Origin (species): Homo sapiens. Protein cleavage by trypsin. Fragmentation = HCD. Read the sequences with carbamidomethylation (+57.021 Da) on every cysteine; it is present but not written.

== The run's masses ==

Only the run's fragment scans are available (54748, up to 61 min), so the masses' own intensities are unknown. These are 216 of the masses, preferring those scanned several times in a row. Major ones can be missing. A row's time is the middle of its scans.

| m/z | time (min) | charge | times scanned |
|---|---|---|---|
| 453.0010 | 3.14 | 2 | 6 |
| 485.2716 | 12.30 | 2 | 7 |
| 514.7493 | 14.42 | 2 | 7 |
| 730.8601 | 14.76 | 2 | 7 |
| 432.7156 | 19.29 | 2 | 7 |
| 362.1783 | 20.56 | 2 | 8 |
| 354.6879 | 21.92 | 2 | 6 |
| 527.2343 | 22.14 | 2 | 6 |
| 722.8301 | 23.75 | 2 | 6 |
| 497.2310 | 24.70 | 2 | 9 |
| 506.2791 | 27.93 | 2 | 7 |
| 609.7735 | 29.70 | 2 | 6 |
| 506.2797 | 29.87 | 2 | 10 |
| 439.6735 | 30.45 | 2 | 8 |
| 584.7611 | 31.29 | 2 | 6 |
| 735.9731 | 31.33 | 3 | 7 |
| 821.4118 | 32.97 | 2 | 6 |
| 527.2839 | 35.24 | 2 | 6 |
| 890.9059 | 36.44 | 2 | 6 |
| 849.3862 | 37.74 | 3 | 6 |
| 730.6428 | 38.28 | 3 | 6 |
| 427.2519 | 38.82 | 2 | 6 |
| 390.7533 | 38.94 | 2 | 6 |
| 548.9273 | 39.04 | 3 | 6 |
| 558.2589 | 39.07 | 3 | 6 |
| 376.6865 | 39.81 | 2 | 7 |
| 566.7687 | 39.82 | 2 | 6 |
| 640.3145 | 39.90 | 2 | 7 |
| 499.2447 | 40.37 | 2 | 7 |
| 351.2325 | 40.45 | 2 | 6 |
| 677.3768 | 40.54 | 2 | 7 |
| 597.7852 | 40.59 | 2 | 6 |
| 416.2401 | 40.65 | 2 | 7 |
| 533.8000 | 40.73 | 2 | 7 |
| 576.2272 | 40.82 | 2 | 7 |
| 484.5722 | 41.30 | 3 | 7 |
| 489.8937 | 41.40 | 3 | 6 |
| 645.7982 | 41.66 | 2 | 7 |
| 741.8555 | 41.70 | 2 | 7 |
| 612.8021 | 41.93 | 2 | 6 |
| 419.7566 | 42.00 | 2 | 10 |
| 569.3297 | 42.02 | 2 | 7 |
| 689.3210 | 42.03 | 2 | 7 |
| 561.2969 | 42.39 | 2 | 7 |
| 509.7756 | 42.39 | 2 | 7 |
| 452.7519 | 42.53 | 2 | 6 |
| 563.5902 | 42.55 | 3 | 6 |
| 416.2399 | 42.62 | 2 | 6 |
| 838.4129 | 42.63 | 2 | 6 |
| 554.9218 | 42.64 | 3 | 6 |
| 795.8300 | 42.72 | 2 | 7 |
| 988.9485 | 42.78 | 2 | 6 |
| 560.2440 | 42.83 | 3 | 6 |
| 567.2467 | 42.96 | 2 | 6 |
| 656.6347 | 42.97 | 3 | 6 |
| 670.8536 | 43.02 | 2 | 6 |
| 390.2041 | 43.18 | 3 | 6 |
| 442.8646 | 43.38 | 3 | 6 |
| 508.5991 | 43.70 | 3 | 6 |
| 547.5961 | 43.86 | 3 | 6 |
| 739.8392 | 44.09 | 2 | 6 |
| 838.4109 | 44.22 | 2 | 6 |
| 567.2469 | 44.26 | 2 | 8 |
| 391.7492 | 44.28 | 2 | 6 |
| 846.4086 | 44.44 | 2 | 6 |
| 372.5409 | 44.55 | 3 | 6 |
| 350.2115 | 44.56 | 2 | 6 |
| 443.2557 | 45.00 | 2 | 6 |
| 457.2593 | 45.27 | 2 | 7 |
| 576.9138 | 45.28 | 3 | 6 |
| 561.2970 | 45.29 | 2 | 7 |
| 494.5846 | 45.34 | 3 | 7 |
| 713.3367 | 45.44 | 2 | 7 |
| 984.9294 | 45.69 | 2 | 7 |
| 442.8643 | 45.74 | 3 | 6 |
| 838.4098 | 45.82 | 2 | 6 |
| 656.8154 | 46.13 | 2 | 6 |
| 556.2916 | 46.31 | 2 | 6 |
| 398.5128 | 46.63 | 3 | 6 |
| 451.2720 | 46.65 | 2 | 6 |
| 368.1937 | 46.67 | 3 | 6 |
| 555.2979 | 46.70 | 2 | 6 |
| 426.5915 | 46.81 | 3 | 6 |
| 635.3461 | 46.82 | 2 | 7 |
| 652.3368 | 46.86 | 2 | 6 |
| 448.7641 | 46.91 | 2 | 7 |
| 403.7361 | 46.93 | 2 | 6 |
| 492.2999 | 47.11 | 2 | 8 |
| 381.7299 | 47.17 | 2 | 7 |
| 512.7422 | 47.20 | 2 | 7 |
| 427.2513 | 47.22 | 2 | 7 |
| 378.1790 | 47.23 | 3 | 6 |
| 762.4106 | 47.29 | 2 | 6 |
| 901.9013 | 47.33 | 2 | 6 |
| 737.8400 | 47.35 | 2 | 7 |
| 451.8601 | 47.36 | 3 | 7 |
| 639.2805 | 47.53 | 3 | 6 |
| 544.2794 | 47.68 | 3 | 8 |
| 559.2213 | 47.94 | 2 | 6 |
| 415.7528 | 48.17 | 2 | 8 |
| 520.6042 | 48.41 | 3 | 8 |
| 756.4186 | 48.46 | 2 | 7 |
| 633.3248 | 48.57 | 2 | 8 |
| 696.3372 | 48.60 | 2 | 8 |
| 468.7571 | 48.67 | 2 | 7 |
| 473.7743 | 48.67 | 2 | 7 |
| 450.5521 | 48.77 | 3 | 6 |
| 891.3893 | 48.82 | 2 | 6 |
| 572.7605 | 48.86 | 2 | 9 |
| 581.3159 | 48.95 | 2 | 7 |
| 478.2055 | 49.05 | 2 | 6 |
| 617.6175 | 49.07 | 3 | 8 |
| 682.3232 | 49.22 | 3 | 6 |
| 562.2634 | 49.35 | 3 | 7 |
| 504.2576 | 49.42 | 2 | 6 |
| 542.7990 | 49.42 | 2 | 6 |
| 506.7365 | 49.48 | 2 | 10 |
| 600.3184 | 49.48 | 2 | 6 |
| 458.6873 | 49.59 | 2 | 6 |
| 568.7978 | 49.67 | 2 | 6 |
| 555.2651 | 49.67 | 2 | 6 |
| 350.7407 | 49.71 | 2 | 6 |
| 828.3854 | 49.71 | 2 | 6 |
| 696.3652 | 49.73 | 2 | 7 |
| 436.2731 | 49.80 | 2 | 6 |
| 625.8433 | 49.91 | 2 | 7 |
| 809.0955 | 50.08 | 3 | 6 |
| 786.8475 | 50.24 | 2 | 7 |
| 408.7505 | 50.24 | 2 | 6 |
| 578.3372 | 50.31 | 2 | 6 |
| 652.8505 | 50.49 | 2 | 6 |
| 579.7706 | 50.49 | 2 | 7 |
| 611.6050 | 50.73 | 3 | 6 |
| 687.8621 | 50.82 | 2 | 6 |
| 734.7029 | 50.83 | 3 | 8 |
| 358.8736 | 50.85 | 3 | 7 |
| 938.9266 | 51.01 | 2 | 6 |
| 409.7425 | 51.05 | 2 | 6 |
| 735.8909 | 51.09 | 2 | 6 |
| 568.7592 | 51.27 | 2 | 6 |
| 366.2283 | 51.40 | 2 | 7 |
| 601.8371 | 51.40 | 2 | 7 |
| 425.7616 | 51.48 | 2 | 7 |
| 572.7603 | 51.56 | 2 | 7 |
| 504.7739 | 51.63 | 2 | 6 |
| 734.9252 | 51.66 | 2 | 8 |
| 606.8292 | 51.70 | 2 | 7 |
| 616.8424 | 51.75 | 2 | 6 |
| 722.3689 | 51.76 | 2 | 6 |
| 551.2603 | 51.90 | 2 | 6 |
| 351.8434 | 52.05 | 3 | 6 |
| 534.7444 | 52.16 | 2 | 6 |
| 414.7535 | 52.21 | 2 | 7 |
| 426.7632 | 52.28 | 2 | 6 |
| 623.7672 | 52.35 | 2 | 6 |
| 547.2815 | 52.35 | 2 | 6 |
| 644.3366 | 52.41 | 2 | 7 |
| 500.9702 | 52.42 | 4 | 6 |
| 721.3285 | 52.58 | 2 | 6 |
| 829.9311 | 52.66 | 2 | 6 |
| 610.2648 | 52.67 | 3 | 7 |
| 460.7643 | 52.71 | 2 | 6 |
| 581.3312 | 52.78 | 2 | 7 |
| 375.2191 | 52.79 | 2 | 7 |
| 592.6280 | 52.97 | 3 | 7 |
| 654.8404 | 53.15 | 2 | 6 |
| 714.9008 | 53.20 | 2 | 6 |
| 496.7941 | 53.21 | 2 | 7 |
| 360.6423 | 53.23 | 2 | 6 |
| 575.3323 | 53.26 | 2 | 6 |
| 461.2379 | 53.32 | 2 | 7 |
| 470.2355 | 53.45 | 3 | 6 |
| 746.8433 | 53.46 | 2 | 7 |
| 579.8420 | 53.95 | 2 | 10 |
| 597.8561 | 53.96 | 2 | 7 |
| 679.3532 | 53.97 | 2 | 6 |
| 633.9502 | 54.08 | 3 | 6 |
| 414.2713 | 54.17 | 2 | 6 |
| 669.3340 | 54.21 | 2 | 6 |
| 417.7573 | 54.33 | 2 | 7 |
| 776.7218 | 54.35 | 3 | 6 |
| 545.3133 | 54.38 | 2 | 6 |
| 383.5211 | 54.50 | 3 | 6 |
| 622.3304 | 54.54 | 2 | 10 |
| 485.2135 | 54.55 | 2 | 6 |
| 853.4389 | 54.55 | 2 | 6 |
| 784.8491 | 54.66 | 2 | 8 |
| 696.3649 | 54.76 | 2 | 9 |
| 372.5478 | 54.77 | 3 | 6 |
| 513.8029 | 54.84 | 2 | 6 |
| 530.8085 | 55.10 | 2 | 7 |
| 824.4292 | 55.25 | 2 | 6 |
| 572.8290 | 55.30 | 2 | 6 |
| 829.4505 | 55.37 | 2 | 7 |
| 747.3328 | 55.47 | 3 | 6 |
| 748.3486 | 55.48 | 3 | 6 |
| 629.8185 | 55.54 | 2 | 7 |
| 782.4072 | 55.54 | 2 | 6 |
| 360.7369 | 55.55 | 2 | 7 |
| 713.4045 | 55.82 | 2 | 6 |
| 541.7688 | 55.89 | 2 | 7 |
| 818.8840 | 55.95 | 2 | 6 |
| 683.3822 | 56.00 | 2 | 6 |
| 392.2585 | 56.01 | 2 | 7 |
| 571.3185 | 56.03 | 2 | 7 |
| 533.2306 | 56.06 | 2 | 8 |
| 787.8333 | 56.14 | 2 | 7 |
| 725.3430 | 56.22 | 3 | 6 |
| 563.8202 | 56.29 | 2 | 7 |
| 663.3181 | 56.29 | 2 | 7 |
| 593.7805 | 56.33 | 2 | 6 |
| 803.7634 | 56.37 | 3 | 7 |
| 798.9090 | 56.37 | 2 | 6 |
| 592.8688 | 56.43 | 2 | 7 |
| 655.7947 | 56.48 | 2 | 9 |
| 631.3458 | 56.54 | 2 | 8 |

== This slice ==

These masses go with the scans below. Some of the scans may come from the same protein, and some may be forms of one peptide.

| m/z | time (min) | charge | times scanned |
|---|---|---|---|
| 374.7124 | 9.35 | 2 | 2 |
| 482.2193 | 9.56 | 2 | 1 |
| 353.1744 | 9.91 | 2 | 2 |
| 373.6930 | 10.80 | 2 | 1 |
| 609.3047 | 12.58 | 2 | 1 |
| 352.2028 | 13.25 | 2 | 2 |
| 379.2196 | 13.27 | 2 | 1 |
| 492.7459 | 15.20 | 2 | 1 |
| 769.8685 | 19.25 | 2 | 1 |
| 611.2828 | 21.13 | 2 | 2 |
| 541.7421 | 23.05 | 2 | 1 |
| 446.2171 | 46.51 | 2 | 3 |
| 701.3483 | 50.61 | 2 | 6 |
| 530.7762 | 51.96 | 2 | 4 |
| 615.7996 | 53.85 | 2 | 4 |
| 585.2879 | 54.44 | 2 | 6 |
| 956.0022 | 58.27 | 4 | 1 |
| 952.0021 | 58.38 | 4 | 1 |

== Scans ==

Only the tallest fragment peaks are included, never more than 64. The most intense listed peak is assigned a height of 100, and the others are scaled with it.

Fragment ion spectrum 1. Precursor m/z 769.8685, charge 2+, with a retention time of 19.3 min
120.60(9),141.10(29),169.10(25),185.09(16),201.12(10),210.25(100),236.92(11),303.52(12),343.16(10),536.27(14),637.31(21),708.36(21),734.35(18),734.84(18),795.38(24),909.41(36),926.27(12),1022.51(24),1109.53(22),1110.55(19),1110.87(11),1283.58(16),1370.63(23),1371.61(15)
First choice: APSSSSLNSATSSQSK 0.99
From: DnaJ homolog subfamily C member 21 (DNAJC21, Q5F1R6)
Annotation:
536.27 → y(5)
637.31 → y(6)
708.36 → y(7)
795.38 → y(8)
909.41 → y(9)
1022.51 → y(10)
1109.53 → y(11)
1283.58 → y(13)
1370.63 → y(14)
734.35 → y(15)++
169.10 → b(2)
343.16 → b(4)
141.10 → a(2)

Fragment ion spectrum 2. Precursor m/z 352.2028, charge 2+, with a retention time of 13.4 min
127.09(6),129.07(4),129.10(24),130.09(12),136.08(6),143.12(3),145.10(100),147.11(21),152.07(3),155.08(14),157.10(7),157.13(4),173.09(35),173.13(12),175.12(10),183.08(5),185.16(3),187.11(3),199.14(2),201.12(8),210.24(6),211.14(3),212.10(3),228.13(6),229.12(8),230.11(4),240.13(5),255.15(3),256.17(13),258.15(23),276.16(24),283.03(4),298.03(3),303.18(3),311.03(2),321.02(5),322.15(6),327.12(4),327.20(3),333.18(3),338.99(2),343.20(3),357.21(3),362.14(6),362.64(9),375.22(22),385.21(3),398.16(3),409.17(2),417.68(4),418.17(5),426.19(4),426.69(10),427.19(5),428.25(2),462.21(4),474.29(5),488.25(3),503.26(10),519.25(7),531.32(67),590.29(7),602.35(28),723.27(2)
First choice: TAGVVEK 0.99
From: Surfeit locus protein 6 (SURF6, O75683)
Annotation:
147.11 → y(1)
276.16 → y(2)
375.22 → y(3)
474.29 → y(4)
531.32 → y(5)
602.35 → y(6)
173.09 → b(2)
230.11 → b(3)
129.10 → y(1)-H2O
130.09 → y(1)-NH3
258.15 → y(2)-H2O
357.21 → y(3)-H2O
155.08 → b(2)-H2O
212.10 → b(3)-H2O
145.10 → a(2)
343.20 → precursor-H2O++
129.07 → internal-AG
157.10 → internal-GV
199.14 → internal-VV
201.12 → internal-VE-CO
228.13 → internal-AGV
229.12 → internal-VE
256.17 → internal-GVV
327.20 → internal-AGVV
385.21 → internal-GVVE

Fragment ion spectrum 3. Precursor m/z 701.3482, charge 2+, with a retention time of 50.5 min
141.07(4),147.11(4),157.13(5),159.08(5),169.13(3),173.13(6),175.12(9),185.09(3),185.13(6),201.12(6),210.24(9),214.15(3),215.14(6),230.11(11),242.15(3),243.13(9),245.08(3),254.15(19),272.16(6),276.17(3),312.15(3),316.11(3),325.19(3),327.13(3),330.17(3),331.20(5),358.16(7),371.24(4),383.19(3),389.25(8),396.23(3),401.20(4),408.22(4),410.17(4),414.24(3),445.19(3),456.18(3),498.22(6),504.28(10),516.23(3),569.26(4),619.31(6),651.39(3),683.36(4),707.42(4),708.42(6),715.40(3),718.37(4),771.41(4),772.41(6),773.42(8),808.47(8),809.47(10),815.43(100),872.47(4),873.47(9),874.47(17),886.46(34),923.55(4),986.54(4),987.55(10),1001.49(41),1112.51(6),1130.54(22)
First choice: ASLEDAPVDDLTR 0.99
From: Zinc finger CCCH-type antiviral protein 1 (ZC3HAV1, Q7Z2W4)
Annotation:
175.12 → y(1)
276.17 → y(2)
389.25 → y(3)
504.28 → y(4)
619.31 → y(5)
718.37 → y(6)
815.43 → y(7)
408.22 → y(7)++
886.46 → y(8)
1001.49 → y(9)
1130.54 → y(10)
159.08 → b(2)
272.16 → b(3)
401.20 → b(4)
516.23 → b(5)
371.24 → y(3)-H2O
141.07 → b(2)-H2O
254.15 → b(3)-H2O
383.19 → b(4)-H2O
498.22 → b(5)-H2O
569.26 → b(6)-H2O
173.13 → internal-SL-CO
201.12 → internal-SL
215.14 → internal-LT
243.13 → internal-LE
245.08 → internal-ED
312.15 → internal-PVD
316.11 → internal-EDA
330.17 → internal-SLE
358.16 → internal-LED
445.19 → internal-SLED

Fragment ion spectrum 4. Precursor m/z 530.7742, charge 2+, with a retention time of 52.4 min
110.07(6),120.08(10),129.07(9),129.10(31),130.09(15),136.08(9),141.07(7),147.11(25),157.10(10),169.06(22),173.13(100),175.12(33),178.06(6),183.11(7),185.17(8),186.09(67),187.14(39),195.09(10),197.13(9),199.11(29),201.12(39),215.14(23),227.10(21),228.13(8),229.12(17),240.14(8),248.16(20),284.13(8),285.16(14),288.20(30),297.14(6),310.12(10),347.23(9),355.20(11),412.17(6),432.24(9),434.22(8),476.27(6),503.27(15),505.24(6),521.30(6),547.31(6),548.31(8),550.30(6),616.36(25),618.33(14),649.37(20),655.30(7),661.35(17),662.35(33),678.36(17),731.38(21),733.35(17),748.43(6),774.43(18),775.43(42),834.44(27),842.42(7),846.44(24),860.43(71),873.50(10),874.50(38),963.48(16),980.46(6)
First choice: PEGVAMEVTK 0.99
From: Small ribosomal subunit protein uS10m (MRPS10, P82664)
Annotation:
147.11 → y(1)
248.16 → y(2)
347.23 → y(3)
476.27 → y(4)
678.36 → y(6)
834.44 → y(8)
963.48 → y(9)
227.10 → b(2)
284.13 → b(3)
129.10 → y(1)-H2O
130.09 → y(1)-NH3
199.11 → a(2)

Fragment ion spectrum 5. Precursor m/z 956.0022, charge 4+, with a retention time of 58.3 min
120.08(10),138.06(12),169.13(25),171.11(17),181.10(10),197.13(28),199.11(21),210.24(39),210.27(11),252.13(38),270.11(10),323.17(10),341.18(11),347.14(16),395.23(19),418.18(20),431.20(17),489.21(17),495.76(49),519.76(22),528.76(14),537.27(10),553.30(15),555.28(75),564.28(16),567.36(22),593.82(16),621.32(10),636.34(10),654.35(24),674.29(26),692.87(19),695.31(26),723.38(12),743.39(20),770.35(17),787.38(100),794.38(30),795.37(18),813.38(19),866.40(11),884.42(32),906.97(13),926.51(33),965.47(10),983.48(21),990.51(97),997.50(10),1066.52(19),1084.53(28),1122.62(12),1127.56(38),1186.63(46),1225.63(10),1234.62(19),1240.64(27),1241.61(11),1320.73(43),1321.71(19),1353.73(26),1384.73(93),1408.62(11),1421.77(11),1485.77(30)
First choice: AM[+15.9949]QAAGQIPATALLPTMTPDGLAVTPTPVPVVGSQM[+15.9949]TR 0.90
From: Splicing factor U2AF 65 kDa subunit (U2AF2, P26368)
Annotation:
695.31 → y(6)
794.38 → y(7)
990.51 → y(9)
495.76 → y(9)++
1186.63 → y(11)
593.82 → y(11)++
1384.73 → y(13)
692.87 → y(13)++
1485.77 → y(14)
743.39 → y(14)++
1234.62 → y(24)++
347.14 → b(3)
418.18 → b(4)
489.21 → b(5)
674.29 → b(7)
787.38 → b(8)
884.42 → b(9)
1127.56 → b(12)
1240.64 → b(13)
1353.73 → b(14)
926.51 → y(9)-CH4SO
1320.73 → y(13)-CH4SO
1225.63 → y(24)-H2O++
723.38 → b(8)-CH4SO
770.35 → b(8)-NH3
169.13 → internal-PV-CO
171.11 → internal-GL
181.10 → internal-PT-H2O
197.13 → internal-PV
199.11 → internal-PT
270.11 → internal-PDG
341.18 → internal-PATA
395.23 → internal-PTPV
431.20 → internal-PTMT
553.30 → internal-PDGLAV

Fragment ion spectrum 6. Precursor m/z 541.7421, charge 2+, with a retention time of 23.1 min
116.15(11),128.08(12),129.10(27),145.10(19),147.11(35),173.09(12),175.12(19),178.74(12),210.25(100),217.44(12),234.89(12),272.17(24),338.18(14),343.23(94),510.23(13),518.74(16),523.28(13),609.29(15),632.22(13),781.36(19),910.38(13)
First choice: TAEGDVGDYR 0.99
From: GDNF-inducible zinc finger protein 1 (GZF1, Q9H116)
Annotation:
175.12 → y(1)
338.18 → y(2)
510.23 → y(4)
609.29 → y(5)
781.36 → y(7)
910.38 → y(8)
173.09 → b(2)
145.10 → a(2)

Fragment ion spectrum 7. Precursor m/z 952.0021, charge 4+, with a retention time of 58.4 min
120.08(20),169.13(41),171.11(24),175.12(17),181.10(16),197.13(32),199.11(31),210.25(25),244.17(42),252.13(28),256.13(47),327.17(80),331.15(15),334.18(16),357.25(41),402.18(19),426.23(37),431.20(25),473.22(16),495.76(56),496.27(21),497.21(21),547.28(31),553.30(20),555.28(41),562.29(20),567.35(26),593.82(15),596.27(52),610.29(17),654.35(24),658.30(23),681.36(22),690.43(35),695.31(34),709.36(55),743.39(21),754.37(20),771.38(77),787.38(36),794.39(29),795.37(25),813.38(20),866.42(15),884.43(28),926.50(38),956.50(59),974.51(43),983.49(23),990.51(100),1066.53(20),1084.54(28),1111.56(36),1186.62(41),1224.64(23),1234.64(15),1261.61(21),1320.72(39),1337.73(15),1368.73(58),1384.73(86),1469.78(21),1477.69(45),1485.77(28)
Against scan 5, the neutral mass is about 16.00 Da lighter. The peaks in common include scan 5's y(9), y(9)++, y(11), y(11)++, y(13), y(14), y(14)++ and y(24)++. Moved by the same mass: that scan's b(3) to 331.15, b(4) to 402.18, b(5) to 473.22, b(7) to 658.30, b(8) to 771.38.
First choice: AMQAAGQIPATALLPTMTPDGLAVTPTPVPVVGSQM[+15.9949]TR 0.90
From: Splicing factor U2AF 65 kDa subunit (U2AF2, P26368)
Annotation:
175.12 → y(1)
695.31 → y(6)
794.39 → y(7)
990.51 → y(9)
495.76 → y(9)++
1186.62 → y(11)
593.82 → y(11)++
1384.73 → y(13)
1485.77 → y(14)
743.39 → y(14)++
1234.64 → y(24)++
331.15 → b(3)
402.18 → b(4)
473.22 → b(5)
658.30 → b(7)
771.38 → b(8)
1111.56 → b(12)
1224.64 → b(13)
1337.73 → b(14)
926.50 → y(9)-CH4SO
1320.72 → y(13)-CH4SO
431.20 → internal-PTMT
553.30 → internal-PDGLAV
567.35 → internal-PATALL

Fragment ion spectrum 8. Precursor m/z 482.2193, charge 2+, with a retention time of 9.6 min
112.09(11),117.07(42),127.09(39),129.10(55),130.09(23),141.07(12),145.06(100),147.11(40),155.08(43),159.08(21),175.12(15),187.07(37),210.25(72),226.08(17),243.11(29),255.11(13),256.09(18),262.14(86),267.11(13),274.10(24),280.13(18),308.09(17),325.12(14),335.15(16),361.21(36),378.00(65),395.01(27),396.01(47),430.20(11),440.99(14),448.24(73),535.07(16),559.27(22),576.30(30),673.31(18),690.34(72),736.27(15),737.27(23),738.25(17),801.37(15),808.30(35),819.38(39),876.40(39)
First choice: SGENQSVDK 0.90
From: FMR1-interacting protein NUFIP2 (NUFIP2, Q7Z417)
Annotation:
147.11 → y(1)
262.14 → y(2)
361.21 → y(3)
448.24 → y(4)
576.30 → y(5)
690.34 → y(6)
819.38 → y(7)
876.40 → y(8)
145.06 → b(2)
274.10 → b(3)
129.10 → y(1)-H2O
130.09 → y(1)-NH3
559.27 → y(5)-NH3
673.31 → y(6)-NH3
801.37 → y(7)-H2O
430.20 → y(8)-NH3++
256.09 → b(3)-H2O
117.07 → a(2)
159.08 → internal-GE-CO
187.07 → internal-GE
243.11 → internal-NQ

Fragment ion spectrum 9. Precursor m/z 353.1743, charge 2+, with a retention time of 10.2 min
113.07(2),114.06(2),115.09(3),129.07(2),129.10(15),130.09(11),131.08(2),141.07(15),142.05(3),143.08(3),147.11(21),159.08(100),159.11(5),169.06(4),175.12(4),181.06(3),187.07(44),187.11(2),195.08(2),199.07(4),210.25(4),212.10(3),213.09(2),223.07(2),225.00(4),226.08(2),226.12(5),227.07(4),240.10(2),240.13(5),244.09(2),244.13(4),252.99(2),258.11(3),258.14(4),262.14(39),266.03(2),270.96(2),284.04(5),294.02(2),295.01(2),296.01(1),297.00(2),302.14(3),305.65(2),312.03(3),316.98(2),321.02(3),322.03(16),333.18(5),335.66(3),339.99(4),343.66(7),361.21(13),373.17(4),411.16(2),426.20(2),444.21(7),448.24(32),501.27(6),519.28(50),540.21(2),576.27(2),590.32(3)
First choice: DAASVDK 0.99
From: Heterogeneous nuclear ribonucleoprotein D-like (HNRNPDL, O14979)
Annotation:
147.11 → y(1)
262.14 → y(2)
361.21 → y(3)
448.24 → y(4)
519.28 → y(5)
590.32 → y(6)
187.07 → b(2)
258.11 → b(3)
444.21 → b(5)
129.10 → y(1)-H2O
130.09 → y(1)-NH3
244.13 → y(2)-H2O
501.27 → y(5)-H2O
169.06 → b(2)-H2O
240.10 → b(3)-H2O
426.20 → b(5)-H2O
159.08 → a(2)
115.09 → internal-AA-CO
143.08 → internal-AA
159.11 → internal-SV-CO
187.11 → internal-SV
302.14 → internal-SVD
373.17 → internal-ASVD

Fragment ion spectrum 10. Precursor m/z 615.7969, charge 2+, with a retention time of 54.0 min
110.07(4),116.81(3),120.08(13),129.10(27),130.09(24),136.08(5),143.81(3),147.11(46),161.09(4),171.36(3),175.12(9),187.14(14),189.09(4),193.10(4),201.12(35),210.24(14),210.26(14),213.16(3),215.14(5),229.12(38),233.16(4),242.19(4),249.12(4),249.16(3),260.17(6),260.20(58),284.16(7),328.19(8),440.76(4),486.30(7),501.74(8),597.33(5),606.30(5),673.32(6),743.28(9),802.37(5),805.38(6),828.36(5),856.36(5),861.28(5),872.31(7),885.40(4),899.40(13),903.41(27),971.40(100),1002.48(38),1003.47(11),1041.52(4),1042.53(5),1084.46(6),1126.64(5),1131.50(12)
First choice: VEVTEFEDIK + a sodium ion in place of a proton (+21.982 Da) (site open) 0.90
From: Protein SET (SET, Q01105) (or a close relative)
Annotation:
147.11 → y(1)
260.20 → y(2)
673.32 → y(5)
802.37 → y(6)
903.41 → y(7)
1002.48 → y(8)
501.74 → y(8)++
1131.50 → y(9)
229.12 → b(2)
328.19 → b(3)
856.36 → b(7)
971.40 → b(8)
1084.46 → b(9)
129.10 → y(1)-H2O
130.09 → y(1)-NH3
242.19 → y(2)-H2O
885.40 → y(7)-H2O
201.12 → a(2)
120.08 → immonium F

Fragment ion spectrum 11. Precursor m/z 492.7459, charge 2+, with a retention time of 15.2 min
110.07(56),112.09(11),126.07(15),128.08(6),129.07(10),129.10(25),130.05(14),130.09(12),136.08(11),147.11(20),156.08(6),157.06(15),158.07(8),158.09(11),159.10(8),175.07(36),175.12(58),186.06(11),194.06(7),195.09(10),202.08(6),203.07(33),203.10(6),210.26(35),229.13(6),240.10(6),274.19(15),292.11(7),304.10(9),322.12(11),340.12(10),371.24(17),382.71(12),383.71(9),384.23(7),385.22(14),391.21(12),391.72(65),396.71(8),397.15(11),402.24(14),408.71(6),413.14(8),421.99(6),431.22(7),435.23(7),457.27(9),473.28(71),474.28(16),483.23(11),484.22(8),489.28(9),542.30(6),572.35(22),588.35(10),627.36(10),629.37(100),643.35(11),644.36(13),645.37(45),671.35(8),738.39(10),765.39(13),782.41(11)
First choice: none found

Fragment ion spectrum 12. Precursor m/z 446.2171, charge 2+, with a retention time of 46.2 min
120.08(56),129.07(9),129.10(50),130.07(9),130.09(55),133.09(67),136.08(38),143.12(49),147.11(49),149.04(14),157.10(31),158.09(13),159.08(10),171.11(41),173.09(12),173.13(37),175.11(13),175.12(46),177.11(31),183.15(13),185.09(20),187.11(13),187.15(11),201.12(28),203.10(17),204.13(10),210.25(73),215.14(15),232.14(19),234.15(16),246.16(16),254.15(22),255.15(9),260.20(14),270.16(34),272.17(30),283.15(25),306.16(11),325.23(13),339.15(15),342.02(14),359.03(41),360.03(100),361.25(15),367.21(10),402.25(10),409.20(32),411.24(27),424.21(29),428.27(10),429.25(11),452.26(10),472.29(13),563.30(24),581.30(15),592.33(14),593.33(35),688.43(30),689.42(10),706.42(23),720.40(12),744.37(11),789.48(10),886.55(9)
First choice: unknown

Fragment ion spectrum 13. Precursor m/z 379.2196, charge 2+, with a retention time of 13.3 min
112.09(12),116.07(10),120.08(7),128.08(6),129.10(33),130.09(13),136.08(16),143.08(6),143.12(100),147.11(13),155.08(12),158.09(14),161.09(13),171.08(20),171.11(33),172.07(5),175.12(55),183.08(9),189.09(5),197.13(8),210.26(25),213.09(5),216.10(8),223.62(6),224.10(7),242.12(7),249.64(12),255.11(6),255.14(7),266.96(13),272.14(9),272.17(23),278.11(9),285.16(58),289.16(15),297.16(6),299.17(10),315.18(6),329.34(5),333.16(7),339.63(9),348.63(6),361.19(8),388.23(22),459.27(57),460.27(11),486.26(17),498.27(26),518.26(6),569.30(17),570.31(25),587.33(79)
First choice: AVQAVNR 0.98
From: Cytoplasmic 60S subunit biogenesis factor ZNF622 (ZNF622, Q969S3)
Annotation:
175.12 → y(1)
289.16 → y(2)
388.23 → y(3)
459.27 → y(4)
587.33 → y(5)
171.11 → b(2)
299.17 → b(3)
158.09 → y(1)-NH3
272.14 → y(2)-NH3
143.12 → a(2)
112.09 → immonium R-NH3

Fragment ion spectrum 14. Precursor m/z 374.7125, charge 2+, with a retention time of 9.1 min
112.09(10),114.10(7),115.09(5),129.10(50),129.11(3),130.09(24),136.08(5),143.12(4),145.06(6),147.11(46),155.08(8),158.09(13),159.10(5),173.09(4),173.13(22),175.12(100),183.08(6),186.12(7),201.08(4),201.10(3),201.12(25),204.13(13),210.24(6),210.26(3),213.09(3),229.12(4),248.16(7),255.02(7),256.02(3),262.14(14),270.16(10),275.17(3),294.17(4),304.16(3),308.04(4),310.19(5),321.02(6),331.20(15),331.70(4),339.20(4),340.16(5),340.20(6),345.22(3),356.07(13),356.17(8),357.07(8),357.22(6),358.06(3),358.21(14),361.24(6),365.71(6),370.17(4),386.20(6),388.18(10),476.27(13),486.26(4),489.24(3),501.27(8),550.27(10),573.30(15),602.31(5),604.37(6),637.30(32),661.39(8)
First choice: SGKDLTK 0.90
From: Protein SET (SET, Q01105)
Annotation:
147.11 → y(1)
248.16 → y(2)
361.24 → y(3)
476.27 → y(4)
604.37 → y(5)
661.39 → y(6)
331.20 → y(6)++
145.06 → b(2)
388.18 → b(4)
501.27 → b(5)
602.31 → b(6)
129.10 → y(1)-H2O
130.09 → y(1)-NH3
294.17 → y(5)-NH3++
370.17 → b(4)-H2O
365.71 → precursor-H2O++

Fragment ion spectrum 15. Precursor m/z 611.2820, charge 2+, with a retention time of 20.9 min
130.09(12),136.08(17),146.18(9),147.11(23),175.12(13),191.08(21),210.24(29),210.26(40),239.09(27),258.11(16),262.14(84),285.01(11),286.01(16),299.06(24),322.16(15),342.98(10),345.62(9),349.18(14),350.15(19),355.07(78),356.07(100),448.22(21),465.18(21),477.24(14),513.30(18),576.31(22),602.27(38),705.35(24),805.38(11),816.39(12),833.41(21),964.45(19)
First choice: QEMQEVQSSR 0.99
From: Heterogeneous nuclear ribonucleoproteins A2/B1 (HNRNPA2B1, P22626)
Annotation:
175.12 → y(1)
349.18 → y(3)
477.24 → y(4)
576.31 → y(5)
705.35 → y(6)
833.41 → y(7)
964.45 → y(8)
258.11 → b(2)
816.39 → y(7)-NH3
602.27 → precursor-H2O++

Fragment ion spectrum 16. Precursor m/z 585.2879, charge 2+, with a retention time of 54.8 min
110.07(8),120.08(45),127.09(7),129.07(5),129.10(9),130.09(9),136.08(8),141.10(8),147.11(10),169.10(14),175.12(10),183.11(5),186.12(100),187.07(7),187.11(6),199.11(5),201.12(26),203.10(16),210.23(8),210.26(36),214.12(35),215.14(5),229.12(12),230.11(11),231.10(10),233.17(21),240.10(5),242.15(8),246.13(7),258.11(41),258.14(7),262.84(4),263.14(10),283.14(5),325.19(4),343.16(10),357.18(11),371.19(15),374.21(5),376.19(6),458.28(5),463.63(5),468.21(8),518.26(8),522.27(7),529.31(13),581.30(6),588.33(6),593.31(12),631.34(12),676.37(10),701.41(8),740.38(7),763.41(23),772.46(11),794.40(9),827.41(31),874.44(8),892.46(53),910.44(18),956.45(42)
First choice: NVESFASM[+15.9949]LR 0.99
From: Small ribosomal subunit protein bS1m (MRPS28, Q9Y2Q9)
Annotation:
175.12 → y(1)
522.27 → y(4)
593.31 → y(5)
740.38 → y(6)
827.41 → y(7)
956.45 → y(8)
214.12 → b(2)
343.16 → b(3)
529.31 → y(5)-CH4SO
676.37 → y(6)-CH4SO
763.41 → y(7)-CH4SO
892.46 → y(8)-CH4SO
186.12 → a(2)
120.08 → immonium F

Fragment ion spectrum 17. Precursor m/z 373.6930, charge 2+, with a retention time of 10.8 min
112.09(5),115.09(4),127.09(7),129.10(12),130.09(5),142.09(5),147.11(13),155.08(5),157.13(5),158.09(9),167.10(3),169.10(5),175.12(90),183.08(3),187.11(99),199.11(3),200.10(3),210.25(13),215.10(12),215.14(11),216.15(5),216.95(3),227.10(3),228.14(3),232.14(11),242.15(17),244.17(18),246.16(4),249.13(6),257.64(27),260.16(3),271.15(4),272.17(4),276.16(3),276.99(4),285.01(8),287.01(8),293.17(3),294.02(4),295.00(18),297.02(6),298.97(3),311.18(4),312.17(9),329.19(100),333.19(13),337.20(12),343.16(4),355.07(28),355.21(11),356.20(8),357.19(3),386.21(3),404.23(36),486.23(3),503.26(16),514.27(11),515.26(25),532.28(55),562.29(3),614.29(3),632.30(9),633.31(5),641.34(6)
First choice: DVQATGR 0.98
From: Zinc finger CCCH-type antiviral protein 1 (ZC3HAV1, Q7Z2W4)
Annotation:
175.12 → y(1)
232.14 → y(2)
333.19 → y(3)
404.23 → y(4)
532.28 → y(5)
215.10 → b(2)
343.16 → b(3)
158.09 → y(1)-NH3
386.21 → y(4)-H2O
514.27 → y(5)-H2O
515.26 → y(5)-NH3
257.64 → y(5)-H2O++
187.11 → a(2)
200.10 → internal-QA
228.14 → internal-VQ
112.09 → immonium R-NH3

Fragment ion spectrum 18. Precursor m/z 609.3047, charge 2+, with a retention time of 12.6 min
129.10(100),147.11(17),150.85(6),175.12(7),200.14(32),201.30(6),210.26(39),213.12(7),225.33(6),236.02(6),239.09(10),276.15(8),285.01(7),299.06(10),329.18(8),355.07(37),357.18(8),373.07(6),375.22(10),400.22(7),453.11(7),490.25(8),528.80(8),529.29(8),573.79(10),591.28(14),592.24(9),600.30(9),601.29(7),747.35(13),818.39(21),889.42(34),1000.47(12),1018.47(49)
First choice: AKEAAEQDVEK 0.99
From: Large ribosomal subunit protein eL13 (RPL13, P26373)
Annotation:
147.11 → y(1)
276.15 → y(2)
375.22 → y(3)
490.25 → y(4)
747.35 → y(6)
818.39 → y(7)
889.42 → y(8)
1018.47 → y(9)
573.79 → y(10)++
200.14 → b(2)
329.18 → b(3)
400.22 → b(4)
600.30 → b(6)
129.10 → y(1)-H2O

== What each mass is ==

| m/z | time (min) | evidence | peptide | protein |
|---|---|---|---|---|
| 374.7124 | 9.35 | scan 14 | SGKDLTK | SET |
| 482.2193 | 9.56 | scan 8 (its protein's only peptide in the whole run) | SGENQSVDK | NUFIP2 (rests on one peptide) |
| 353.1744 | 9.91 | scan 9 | DAASVDK | HNRNPDL |
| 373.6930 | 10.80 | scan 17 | DVQATGR | ZC3HAV1 |
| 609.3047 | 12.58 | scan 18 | AKEAAEQDVEK | RPL13 |
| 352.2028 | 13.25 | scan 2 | TAGVVEK | SURF6 |
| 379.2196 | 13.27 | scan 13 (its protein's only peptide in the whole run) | AVQAVNR | ZNF622 (rests on one peptide) |
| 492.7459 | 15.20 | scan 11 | no label | - |
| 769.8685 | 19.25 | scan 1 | APSSSSLNSATSSQSK | DNAJC21 |
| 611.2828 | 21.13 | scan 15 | QEMQEVQSSR | HNRNPA2B1 |
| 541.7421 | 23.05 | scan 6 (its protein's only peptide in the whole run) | TAEGDVGDYR | GZF1 (rests on one peptide) |
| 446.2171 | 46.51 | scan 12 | no label | - |
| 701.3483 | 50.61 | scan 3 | ASLEDAPVDDLTR | ZC3HAV1 |
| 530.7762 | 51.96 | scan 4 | PEGVAMEVTK | MRPS10 |
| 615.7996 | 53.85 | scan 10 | VEVTEFEDIK + a sodium ion in place of a proton (+21.982 Da) (site open) | SET (or a close relative) |
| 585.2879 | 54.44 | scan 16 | NVESFASM[+15.9949]LR | MRPS28 |
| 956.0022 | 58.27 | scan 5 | AM[+15.9949]QAAGQIPATALLPTMTPDGLAVTPTPVPVVGSQM[+15.9949]TR | U2AF2 |
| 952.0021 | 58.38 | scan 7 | AMQAAGQIPATALLPTMTPDGLAVTPTPVPVVGSQM[+15.9949]TR | U2AF2 |

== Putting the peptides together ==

- Scans 3 and 17: 2 peptides of Zinc finger CCCH-type antiviral protein 1 (ZC3HAV1, Q7Z2W4). These scans cover residues 283-295 and 471-477 of its 902 residues.
- Scans 10 and 14: 2 peptides of Protein SET (SET, Q01105). These scans cover residues 123-132 and 175-181 of its 290 residues. 1 of the peptides could also come from a close relative.